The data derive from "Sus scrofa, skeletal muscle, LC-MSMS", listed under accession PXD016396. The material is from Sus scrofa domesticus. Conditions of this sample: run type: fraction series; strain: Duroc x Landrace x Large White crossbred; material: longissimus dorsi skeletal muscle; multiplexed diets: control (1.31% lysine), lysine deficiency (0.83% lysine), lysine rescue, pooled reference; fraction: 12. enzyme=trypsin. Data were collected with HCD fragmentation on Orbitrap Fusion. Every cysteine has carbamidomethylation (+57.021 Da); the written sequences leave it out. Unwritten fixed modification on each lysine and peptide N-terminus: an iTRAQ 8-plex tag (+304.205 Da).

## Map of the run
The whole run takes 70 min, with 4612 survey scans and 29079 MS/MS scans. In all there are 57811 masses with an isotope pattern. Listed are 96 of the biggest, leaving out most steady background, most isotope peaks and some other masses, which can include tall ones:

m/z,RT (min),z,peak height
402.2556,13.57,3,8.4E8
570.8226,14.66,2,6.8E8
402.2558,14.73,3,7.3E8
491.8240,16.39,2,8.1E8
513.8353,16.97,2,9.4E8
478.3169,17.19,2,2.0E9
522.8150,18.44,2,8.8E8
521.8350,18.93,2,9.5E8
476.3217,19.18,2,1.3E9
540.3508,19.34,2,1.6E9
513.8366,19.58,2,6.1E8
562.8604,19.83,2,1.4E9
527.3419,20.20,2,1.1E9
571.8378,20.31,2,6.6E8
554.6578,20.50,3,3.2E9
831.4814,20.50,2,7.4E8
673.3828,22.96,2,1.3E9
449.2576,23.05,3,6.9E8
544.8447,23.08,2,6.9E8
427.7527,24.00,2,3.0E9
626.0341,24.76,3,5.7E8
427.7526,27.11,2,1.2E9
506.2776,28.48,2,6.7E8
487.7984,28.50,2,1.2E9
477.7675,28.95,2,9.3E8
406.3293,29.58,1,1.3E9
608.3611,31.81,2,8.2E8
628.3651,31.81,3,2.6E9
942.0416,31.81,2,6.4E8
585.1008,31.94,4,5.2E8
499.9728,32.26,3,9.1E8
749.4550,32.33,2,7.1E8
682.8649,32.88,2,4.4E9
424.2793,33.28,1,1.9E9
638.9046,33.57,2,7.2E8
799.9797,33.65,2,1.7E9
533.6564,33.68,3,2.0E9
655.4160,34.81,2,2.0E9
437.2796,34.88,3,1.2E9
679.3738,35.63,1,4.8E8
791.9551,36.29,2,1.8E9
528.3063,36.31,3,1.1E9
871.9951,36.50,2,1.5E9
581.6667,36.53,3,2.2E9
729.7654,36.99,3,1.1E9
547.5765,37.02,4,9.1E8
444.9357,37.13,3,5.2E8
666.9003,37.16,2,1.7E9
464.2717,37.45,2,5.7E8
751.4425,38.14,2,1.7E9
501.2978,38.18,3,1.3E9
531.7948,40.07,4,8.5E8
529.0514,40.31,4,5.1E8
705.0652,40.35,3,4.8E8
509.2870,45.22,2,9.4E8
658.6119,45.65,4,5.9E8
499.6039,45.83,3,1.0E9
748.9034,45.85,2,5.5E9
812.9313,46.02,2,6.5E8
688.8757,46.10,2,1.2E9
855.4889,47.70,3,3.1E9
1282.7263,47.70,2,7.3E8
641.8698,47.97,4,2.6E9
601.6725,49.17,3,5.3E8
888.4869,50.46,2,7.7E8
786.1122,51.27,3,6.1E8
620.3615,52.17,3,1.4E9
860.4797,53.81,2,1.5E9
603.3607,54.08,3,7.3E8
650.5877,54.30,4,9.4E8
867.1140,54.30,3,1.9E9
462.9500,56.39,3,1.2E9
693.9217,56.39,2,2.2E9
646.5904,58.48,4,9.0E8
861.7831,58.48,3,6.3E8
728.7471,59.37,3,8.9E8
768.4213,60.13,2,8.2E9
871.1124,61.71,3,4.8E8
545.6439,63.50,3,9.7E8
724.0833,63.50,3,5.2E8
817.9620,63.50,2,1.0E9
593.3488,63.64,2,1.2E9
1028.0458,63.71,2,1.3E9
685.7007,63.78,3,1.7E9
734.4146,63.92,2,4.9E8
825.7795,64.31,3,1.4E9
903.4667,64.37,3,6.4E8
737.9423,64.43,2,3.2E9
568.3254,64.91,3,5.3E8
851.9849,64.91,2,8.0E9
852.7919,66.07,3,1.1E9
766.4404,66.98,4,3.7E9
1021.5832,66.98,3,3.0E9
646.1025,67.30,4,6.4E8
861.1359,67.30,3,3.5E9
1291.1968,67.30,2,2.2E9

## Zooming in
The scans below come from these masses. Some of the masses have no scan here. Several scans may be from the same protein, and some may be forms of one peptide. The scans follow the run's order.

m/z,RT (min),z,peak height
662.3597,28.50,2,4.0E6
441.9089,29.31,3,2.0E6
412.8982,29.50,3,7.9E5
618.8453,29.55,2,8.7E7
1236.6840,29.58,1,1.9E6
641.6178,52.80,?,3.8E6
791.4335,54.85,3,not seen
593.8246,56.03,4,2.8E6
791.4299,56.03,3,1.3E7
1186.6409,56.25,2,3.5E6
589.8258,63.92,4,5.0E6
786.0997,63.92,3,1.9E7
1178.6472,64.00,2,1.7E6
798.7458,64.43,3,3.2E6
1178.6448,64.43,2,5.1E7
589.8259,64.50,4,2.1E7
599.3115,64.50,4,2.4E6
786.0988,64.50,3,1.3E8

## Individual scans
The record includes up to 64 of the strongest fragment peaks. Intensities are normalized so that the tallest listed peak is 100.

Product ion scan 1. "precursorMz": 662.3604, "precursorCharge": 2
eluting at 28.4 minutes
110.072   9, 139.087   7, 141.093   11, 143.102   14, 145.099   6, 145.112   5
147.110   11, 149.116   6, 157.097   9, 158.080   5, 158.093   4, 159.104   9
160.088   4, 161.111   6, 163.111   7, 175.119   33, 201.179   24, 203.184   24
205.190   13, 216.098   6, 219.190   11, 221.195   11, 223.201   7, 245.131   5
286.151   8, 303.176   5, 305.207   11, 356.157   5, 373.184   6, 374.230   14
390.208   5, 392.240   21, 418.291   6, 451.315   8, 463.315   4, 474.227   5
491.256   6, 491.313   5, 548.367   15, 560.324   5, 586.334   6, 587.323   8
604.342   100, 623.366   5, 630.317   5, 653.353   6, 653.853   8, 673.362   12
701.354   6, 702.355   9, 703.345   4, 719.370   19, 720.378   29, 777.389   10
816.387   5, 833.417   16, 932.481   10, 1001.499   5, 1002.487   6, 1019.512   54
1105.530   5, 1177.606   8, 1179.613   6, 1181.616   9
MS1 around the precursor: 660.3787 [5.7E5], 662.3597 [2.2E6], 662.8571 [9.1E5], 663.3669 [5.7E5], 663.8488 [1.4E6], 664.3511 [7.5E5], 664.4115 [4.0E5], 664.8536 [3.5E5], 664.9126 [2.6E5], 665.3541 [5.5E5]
Possible identities:
1. SVNDLTSQR | 0.99
Protein: Myosin-7 (MYH7, P79293)
Ions assigned: 175.119 (y1), 303.176 (y2), 390.208 (y3), 491.256 (y4), 604.342 (y5), 719.370 (y6), 833.417 (y7), 932.481 (y8), 392.240 (b1), 491.313 (b2), 720.378 (b4), 158.093 (y1-NH3), 286.151 (y2-NH3), 373.184 (y3-NH3), 474.227 (y4-NH3), 586.334 (y5-H2O), 587.323 (y5-NH3), 701.354 (y6-H2O), 702.355 (y6-NH3), 816.387 (y7-NH3), 703.345 (b4-NH3), 463.315 (a2), 653.353 (parent-H2O 2+), 653.853 (parent-NH3 2+), 216.098 (internal SQ)

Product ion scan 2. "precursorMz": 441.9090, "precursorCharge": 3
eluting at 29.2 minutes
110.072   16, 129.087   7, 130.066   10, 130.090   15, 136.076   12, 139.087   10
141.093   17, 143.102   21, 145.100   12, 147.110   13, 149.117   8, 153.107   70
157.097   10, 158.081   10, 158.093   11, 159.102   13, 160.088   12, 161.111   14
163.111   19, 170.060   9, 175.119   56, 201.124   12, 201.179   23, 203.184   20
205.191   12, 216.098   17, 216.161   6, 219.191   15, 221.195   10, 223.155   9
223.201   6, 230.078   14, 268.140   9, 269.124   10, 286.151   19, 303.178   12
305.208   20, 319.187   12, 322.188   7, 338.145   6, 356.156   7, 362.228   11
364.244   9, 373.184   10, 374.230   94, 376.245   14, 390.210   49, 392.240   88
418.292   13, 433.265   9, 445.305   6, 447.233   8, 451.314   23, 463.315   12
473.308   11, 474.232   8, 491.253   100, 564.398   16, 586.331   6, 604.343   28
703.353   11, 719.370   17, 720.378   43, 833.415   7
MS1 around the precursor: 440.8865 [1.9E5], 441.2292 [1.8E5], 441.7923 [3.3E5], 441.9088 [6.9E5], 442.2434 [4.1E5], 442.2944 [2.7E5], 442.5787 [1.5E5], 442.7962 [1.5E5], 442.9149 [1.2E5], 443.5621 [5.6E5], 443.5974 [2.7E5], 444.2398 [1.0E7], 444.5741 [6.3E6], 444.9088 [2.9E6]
Same neutral mass as scan 1, in a different charge state. Recurring here: scan 1's b4, y1, y2, y3, y4, y5, y6 and y7.
Possible identities:
1. SVNDLTSQR | 0.99
Protein: Myosin-7 (MYH7, P79293)
Ions assigned: 175.119 (y1), 303.178 (y2), 390.210 (y3), 491.253 (y4), 604.343 (y5), 719.370 (y6), 833.415 (y7), 720.378 (b4), 158.093 (y1-NH3), 286.151 (y2-NH3), 373.184 (y3-NH3), 474.232 (y4-NH3), 586.331 (y5-H2O), 473.308 (b2-H2O), 703.353 (b4-NH3), 463.315 (a2), 216.098 (internal SQ), 230.078 (internal ND)

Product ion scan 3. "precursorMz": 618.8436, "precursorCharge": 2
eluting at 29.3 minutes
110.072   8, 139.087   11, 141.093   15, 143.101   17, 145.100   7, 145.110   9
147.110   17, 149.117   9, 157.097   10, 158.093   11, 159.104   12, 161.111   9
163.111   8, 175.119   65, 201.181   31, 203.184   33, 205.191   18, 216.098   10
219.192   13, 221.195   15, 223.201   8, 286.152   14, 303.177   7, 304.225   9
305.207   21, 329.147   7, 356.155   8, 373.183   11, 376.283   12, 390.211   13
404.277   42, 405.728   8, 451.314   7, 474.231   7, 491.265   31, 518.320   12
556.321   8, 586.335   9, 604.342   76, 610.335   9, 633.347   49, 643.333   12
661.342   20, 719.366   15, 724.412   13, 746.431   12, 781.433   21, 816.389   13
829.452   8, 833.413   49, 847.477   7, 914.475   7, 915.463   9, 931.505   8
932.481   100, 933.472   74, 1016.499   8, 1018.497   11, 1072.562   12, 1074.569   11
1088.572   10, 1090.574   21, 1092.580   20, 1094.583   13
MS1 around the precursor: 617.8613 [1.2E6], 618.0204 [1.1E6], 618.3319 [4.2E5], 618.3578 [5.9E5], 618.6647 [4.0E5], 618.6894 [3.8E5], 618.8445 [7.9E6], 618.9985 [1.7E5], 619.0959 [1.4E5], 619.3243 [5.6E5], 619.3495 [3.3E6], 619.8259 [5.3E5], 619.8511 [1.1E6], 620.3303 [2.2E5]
Relative to scan 2, the neutral mass is about 87.03 Da lighter. Shared peaks include that scan's y1, y2, y3, y4, y5, y6 and y7. Shifted by that mass: scan 2's b4 to 633.347 (b3 here).
Possible identities:
1. VNDLTSQR | 0.99
Protein: Myosin-7 (MYH7, P79293)
Ions assigned: 175.119 (y1), 303.177 (y2), 390.211 (y3), 491.265 (y4), 604.342 (y5), 719.366 (y6), 833.413 (y7), 404.277 (b1), 518.320 (b2), 633.347 (b3), 746.431 (b4), 847.477 (b5), 158.093 (y1-NH3), 286.152 (y2-NH3), 373.183 (y3-NH3), 474.231 (y4-NH3), 586.335 (y5-H2O), 816.389 (y7-NH3), 376.283 (a1), 610.335 (parent-NH3 2+)

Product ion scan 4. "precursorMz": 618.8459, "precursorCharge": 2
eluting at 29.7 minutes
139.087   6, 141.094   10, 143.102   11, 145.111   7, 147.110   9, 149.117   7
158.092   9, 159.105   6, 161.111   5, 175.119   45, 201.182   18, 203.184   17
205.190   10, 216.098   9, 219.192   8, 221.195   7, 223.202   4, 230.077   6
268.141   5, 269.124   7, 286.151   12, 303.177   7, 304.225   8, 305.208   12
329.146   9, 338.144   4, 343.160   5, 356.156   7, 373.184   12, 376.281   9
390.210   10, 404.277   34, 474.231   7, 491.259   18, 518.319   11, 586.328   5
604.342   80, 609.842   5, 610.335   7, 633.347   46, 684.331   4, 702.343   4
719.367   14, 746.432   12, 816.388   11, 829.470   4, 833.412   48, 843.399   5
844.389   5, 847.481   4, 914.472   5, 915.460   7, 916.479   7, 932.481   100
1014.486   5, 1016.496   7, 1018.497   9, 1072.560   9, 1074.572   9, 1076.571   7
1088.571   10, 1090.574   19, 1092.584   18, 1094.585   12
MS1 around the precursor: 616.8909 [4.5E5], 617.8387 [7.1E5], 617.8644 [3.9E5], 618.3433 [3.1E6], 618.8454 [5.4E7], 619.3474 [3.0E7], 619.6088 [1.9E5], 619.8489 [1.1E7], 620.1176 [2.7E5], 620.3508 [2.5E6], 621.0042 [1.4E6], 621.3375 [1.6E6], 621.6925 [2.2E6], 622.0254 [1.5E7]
Same precursor as scan 3 and at about the same time. The peaks in common include scan 3's b5, y1, y2, y3, y4, y5, y6 and y7.
Possible identities:
1. VNDLTSQR | 0.99
Protein: Myosin-7 (MYH7, P79293)
Ions assigned: 175.119 (y1), 303.177 (y2), 390.210 (y3), 491.259 (y4), 604.342 (y5), 719.367 (y6), 833.412 (y7), 404.277 (b1), 518.319 (b2), 633.347 (b3), 746.432 (b4), 847.481 (b5), 158.092 (y1-NH3), 286.151 (y2-NH3), 373.184 (y3-NH3), 474.231 (y4-NH3), 586.328 (y5-H2O), 702.343 (y6-NH3), 816.388 (y7-NH3), 829.470 (b5-H2O), 376.281 (a1), 609.842 (parent-H2O 2+), 610.335 (parent-NH3 2+), 216.098 (internal SQ), 230.077 (internal ND), 343.160 (internal NDL)

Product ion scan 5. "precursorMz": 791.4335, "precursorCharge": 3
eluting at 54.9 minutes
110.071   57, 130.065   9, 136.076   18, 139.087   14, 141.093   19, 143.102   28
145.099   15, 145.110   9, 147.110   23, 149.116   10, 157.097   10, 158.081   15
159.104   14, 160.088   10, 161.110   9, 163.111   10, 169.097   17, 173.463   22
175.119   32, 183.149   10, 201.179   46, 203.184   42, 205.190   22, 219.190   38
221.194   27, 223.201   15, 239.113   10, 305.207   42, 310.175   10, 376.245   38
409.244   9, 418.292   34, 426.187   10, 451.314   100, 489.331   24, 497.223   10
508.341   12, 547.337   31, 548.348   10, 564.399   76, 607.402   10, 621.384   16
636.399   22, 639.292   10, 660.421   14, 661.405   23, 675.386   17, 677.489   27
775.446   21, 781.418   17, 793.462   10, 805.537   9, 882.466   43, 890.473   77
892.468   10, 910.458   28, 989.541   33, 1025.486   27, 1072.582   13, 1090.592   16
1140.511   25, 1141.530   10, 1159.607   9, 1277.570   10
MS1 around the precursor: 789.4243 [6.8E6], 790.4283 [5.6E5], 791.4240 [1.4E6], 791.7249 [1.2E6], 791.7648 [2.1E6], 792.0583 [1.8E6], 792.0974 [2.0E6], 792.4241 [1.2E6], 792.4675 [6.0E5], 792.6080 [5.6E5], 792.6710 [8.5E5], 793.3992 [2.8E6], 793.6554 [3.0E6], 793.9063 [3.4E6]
Possible identities:
1. LELDDVTSNM[Oxidation]EQIIK | 0.99
Protein: Myosin-7 (MYH7, P79293)
Ions assigned: 451.314 (y1), 564.399 (y2), 677.489 (y3), 805.537 (y4), 418.292 (b1), 547.337 (b2), 660.421 (b3), 775.446 (b4), 890.473 (b5), 989.541 (b6), 1090.592 (b7), 1072.582 (b7-H2O), 1159.607 (b8-H2O)

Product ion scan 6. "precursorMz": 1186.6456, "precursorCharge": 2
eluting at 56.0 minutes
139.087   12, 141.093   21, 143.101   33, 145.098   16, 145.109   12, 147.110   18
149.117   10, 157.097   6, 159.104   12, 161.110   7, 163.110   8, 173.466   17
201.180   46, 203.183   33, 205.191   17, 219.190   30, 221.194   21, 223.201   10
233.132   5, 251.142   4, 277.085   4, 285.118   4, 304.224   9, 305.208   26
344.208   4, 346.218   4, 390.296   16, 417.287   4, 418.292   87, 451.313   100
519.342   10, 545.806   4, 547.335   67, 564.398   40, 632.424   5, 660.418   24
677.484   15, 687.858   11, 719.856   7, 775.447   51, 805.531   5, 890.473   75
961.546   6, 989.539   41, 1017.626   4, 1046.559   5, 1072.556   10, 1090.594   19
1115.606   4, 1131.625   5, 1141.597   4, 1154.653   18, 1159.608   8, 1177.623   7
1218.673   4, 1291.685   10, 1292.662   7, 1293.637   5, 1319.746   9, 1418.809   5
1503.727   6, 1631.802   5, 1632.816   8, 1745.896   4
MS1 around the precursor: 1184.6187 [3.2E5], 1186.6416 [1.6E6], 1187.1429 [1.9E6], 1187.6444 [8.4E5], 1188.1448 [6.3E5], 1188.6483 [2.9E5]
The same neutral mass as scan 5, in a different charge state. Shared peaks include scan 5's b4, b5, b6, b7, y1, y2, y3 and y4.
Possible identities:
1. LELDDVTSNM[Oxidation]EQIIK | 0.99
Protein: Myosin-7 (MYH7, P79293)
Ions assigned: 451.313 (y1), 564.398 (y2), 677.484 (y3), 805.531 (y4), 418.292 (b1), 547.335 (b2), 660.418 (b3), 775.447 (b4), 890.473 (b5), 989.539 (b6), 1090.594 (b7), 1177.623 (b8), 1291.685 (b9), 1319.746 (y9-CH4SO), 1418.809 (y10-CH4SO), 1072.556 (b7-H2O), 1159.608 (b8-H2O), 1631.802 (b12-CH4SO), 390.296 (a1), 519.342 (a2), 632.424 (a3), 961.546 (a6), 277.085 (internal M[Oxidation]E), 305.208 (tag ion), 1632.816 (b12-CH4SO isotope)

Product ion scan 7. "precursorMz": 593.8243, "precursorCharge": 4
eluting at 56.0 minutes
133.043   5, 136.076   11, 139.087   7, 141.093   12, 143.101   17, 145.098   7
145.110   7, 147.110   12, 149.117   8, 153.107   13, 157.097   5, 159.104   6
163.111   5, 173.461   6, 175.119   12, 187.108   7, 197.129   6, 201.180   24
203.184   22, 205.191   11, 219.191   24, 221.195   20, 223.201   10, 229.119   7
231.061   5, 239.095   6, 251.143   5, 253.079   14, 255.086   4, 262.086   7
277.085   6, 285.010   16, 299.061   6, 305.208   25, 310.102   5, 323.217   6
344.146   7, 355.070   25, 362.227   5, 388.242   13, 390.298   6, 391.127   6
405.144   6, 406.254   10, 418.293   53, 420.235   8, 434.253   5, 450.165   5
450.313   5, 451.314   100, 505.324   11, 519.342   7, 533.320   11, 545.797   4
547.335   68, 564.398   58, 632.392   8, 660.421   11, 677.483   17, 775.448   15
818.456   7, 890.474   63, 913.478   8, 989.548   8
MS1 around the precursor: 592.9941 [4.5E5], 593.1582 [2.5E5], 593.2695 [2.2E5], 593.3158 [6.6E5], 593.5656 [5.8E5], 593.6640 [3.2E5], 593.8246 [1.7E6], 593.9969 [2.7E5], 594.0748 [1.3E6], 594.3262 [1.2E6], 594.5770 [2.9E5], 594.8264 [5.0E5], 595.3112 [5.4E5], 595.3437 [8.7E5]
Same neutral mass as scan 6, at another charge and at about the same time. Shared peaks include scan 6's b2, b3, b4, b5, b6, y1, y2 and y3.
Possible identities:
1. LELDDVTSNM[Oxidation]EQIIK | 0.99
Protein: Myosin-7 (MYH7, P79293)
Ions assigned: 451.314 (y1), 564.398 (y2), 677.483 (y3), 913.478 (y13 2+), 418.293 (b1), 547.335 (b2), 660.421 (b3), 775.448 (b4), 890.474 (b5), 989.548 (b6), 390.298 (a1), 519.342 (a2), 229.119 (internal LD), 231.061 (internal DD), 262.086 (internal NM[Oxidation]), 277.085 (internal M[Oxidation]E), 344.146 (internal LDD), 391.127 (internal NM[Oxidation]E), 405.144 (internal M[Oxidation]EQ), 450.165 (internal TSNM[Oxidation])

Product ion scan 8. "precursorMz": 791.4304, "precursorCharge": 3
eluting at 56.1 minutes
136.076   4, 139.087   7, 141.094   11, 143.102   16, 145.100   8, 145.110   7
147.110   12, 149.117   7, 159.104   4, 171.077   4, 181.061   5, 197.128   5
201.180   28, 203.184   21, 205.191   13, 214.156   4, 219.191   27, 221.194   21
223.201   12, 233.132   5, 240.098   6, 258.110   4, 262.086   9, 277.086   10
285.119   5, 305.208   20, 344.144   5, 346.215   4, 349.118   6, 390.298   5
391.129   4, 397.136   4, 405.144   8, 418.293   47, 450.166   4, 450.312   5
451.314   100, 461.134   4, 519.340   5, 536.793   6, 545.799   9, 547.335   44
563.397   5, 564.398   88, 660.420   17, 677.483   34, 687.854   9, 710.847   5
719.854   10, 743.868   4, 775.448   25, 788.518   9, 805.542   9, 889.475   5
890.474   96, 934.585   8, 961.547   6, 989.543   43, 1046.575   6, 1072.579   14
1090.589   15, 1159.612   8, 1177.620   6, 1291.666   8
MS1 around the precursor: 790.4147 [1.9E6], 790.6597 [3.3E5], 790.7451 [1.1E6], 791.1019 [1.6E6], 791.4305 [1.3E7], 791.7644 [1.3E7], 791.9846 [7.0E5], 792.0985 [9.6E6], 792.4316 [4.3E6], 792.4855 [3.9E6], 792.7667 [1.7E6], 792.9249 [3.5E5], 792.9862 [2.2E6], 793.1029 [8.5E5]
Same neutral mass as scan 7, at another charge and at about the same time. The peaks in common include that scan's b2, b3, b4, b5, b6, y1, y2 and y3.
Possible identities:
1. LELDDVTSNM[Oxidation]EQIIK | 0.99
Protein: Myosin-7 (MYH7, P79293)
Ions assigned: 451.314 (y1), 564.398 (y2), 677.483 (y3), 805.542 (y4), 934.585 (y5), 418.293 (b1), 547.335 (b2), 660.420 (b3), 775.448 (b4), 890.474 (b5), 989.543 (b6), 1090.589 (b7), 1177.620 (b8), 1291.666 (b9), 788.518 (y4-NH3), 1072.579 (b7-H2O), 1159.612 (b8-H2O), 390.298 (a1), 519.340 (a2), 961.547 (a6), 240.098 (internal EQ-H2O), 258.110 (internal EQ), 262.086 (internal NM[Oxidation]), 277.086 (internal M[Oxidation]E), 344.144 (internal LDD), 349.118 (internal SNM[Oxidation]), 391.129 (internal NM[Oxidation]E), 405.144 (internal M[Oxidation]EQ), 450.166 (internal TSNM[Oxidation])

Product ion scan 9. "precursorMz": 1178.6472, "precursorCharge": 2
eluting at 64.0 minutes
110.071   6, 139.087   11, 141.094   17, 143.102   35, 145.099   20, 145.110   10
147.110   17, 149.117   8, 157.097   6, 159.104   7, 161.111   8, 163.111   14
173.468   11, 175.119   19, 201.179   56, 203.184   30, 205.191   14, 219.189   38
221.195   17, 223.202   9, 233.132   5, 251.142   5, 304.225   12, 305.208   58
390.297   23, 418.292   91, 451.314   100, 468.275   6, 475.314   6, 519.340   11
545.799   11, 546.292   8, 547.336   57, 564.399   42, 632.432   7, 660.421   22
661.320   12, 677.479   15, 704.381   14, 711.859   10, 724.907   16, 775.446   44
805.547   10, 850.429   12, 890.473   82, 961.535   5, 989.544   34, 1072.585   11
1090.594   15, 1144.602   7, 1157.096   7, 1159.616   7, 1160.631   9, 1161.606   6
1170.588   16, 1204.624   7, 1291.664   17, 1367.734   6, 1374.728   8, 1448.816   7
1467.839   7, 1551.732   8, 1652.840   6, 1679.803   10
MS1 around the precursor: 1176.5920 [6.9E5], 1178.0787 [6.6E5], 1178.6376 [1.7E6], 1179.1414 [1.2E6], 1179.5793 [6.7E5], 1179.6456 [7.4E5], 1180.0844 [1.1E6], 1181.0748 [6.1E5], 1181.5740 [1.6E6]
Relative to scan 7, the neutral mass is about 15.99 Da lighter. Shared peaks include that scan's b2, b3, b4, b5, b6, y1, y2 and y3.
Possible identities:
1. LELDDVTSNMEQIIK | 0.99
Protein: Myosin-7 (MYH7, P79293)
Ions assigned: 451.314 (y1), 564.399 (y2), 677.479 (y3), 805.547 (y4), 1367.734 (y9), 418.292 (b1), 547.336 (b2), 660.421 (b3), 775.446 (b4), 890.473 (b5), 989.544 (b6), 1090.594 (b7), 1291.664 (b9), 1551.732 (b11), 1679.803 (b12), 1448.816 (y10-H2O), 724.907 (y10-H2O 2+), 1072.585 (b7-H2O), 1159.616 (b8-H2O), 390.297 (a1), 519.340 (a2), 632.432 (a3)

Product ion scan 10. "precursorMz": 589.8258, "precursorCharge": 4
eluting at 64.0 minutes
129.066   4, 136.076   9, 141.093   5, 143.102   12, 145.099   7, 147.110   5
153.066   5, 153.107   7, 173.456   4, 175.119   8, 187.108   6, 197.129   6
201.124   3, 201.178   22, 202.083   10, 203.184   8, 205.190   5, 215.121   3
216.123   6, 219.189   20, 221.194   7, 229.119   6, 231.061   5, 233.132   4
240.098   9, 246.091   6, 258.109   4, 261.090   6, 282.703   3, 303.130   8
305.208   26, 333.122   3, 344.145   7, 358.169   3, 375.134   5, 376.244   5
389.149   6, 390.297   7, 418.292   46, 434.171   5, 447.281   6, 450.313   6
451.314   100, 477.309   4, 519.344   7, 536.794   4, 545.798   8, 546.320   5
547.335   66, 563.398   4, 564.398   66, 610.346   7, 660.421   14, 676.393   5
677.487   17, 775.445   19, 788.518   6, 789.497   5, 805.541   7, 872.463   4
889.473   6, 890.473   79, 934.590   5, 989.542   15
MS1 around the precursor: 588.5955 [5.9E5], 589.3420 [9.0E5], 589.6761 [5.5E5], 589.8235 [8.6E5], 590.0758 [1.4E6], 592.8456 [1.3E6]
The same neutral mass as scan 9, in a different charge state and at about the same time. Shared peaks include that scan's b3, b4, b5, b6, y1, y2, y3 and y4.
Possible identities:
1. LELDDVTSNMEQIIK | 0.99
Protein: Myosin-7 (MYH7, P79293)
Ions assigned: 451.314 (y1), 564.398 (y2), 282.703 (y2 2+), 677.487 (y3), 805.541 (y4), 934.590 (y5), 418.292 (b1), 547.335 (b2), 660.421 (b3), 775.445 (b4), 890.473 (b5), 989.542 (b6), 788.518 (y4-NH3), 872.463 (b5-H2O), 390.297 (a1), 519.344 (a2), 201.124 (internal VT), 202.083 (internal SN), 229.119 (internal LD), 231.061 (internal DD), 240.098 (internal EQ-H2O), 246.091 (internal NM), 258.109 (internal EQ), 261.090 (internal ME), 303.130 (internal TSN), 333.122 (internal SNM), 344.145 (internal LDD), 375.134 (internal NME), 389.149 (internal MEQ), 434.171 (internal TSNM)

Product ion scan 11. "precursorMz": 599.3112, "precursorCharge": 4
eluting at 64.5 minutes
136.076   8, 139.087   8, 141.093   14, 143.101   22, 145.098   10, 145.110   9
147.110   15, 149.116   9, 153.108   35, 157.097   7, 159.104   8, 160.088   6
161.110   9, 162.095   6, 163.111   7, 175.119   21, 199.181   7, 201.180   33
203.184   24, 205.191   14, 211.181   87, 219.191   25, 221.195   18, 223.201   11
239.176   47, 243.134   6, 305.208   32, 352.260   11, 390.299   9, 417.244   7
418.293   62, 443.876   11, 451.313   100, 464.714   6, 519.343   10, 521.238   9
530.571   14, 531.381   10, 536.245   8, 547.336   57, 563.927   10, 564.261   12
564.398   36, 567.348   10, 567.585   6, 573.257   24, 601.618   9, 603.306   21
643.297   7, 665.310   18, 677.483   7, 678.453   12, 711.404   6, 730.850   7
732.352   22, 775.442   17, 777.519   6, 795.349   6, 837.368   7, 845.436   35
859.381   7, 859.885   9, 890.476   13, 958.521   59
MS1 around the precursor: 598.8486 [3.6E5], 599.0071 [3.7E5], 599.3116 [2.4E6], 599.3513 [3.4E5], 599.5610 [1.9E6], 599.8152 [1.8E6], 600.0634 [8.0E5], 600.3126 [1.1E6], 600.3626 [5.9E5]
Relative to scan 9, the neutral mass is about 37.94 Da heavier. Shared peaks include that scan's b1, b2, b4, b5, y1, y2 and y3.
Possible identities:
1. LELDDVTSNMEQIIK plus a calcium ion in place of two protons (+37.947 Da), site not determined | 0.90
Protein: Myosin-7 (MYH7, P79293)
Ions assigned: 451.313 (y1), 564.398 (y2), 677.483 (y3), 418.293 (b1), 547.336 (b2), 775.442 (b4), 890.476 (b5), 859.381 (y12-NH3 2+), 390.299 (a1), 519.343 (a2), 305.208 (tag ion), 859.885 (y12-NH3 2+ isotope)

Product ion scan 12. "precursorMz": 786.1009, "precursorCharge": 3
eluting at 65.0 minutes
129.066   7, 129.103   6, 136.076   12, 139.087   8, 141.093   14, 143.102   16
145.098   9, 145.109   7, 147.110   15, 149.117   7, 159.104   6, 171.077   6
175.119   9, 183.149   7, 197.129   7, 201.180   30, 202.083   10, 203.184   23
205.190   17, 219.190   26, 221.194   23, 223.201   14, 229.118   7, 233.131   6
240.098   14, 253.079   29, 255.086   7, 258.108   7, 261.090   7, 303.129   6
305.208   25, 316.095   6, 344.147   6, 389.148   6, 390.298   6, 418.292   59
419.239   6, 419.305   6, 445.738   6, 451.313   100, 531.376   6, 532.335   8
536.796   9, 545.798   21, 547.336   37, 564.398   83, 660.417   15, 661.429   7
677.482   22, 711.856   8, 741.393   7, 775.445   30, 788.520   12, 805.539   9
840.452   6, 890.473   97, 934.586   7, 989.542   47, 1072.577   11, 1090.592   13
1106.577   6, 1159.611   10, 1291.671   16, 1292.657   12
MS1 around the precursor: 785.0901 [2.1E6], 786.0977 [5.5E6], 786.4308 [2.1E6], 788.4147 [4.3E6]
Same neutral mass as scan 9, at another charge. Shared peaks include scan 9's b5, b6, b7, b9, y1, y2, y3 and y4.
Possible identities:
1. LELDDVTSNMEQIIK | 0.99
Protein: Myosin-7 (MYH7, P79293)
Ions assigned: 451.313 (y1), 564.398 (y2), 677.482 (y3), 805.539 (y4), 934.586 (y5), 418.292 (b1), 547.336 (b2), 660.417 (b3), 775.445 (b4), 890.473 (b5), 989.542 (b6), 1090.592 (b7), 1291.671 (b9), 788.520 (y4-NH3), 1072.577 (b7-H2O), 1159.611 (b8-H2O), 390.298 (a1), 202.083 (internal SN), 229.118 (internal LD), 240.098 (internal EQ-H2O), 258.108 (internal EQ), 261.090 (internal ME), 303.129 (internal TSN), 389.148 (internal MEQ), 305.208 (tag ion)

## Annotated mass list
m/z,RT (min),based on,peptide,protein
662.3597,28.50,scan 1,SVNDLTSQR,MYH7
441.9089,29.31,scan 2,SVNDLTSQR,MYH7
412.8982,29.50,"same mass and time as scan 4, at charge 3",VNDLTSQR,MYH7
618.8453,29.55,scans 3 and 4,VNDLTSQR,MYH7
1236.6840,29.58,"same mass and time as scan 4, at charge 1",VNDLTSQR,MYH7
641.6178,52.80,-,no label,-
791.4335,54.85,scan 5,LELDDVTSNM[Oxidation]EQIIK,MYH7
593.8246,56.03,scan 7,LELDDVTSNM[Oxidation]EQIIK,MYH7
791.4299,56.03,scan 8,LELDDVTSNM[Oxidation]EQIIK,MYH7
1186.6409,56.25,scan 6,LELDDVTSNM[Oxidation]EQIIK,MYH7
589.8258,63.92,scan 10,LELDDVTSNMEQIIK,MYH7
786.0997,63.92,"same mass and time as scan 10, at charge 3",LELDDVTSNMEQIIK,MYH7
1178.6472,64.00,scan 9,LELDDVTSNMEQIIK,MYH7
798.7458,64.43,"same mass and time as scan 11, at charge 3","LELDDVTSNMEQIIK plus a calcium ion in place of two protons (+37.947 Da), site not determined",MYH7
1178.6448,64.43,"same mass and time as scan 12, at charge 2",LELDDVTSNMEQIIK,MYH7
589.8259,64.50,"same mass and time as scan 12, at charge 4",LELDDVTSNMEQIIK,MYH7
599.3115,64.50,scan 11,LELDDVTSNMEQIIK with a calcium ion in place of two protons (+37.947 Da); the site is not settled,MYH7
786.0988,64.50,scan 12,LELDDVTSNMEQIIK,MYH7

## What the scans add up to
- Scans 1, 2, 3, 4, 5, 6, 7, 8, 9, 10, 11 and 12: 3 peptides of Myosin-7 (MYH7, P79293). These scans cover residues 1226-1240 and 1269-1277 of its 1935 residues.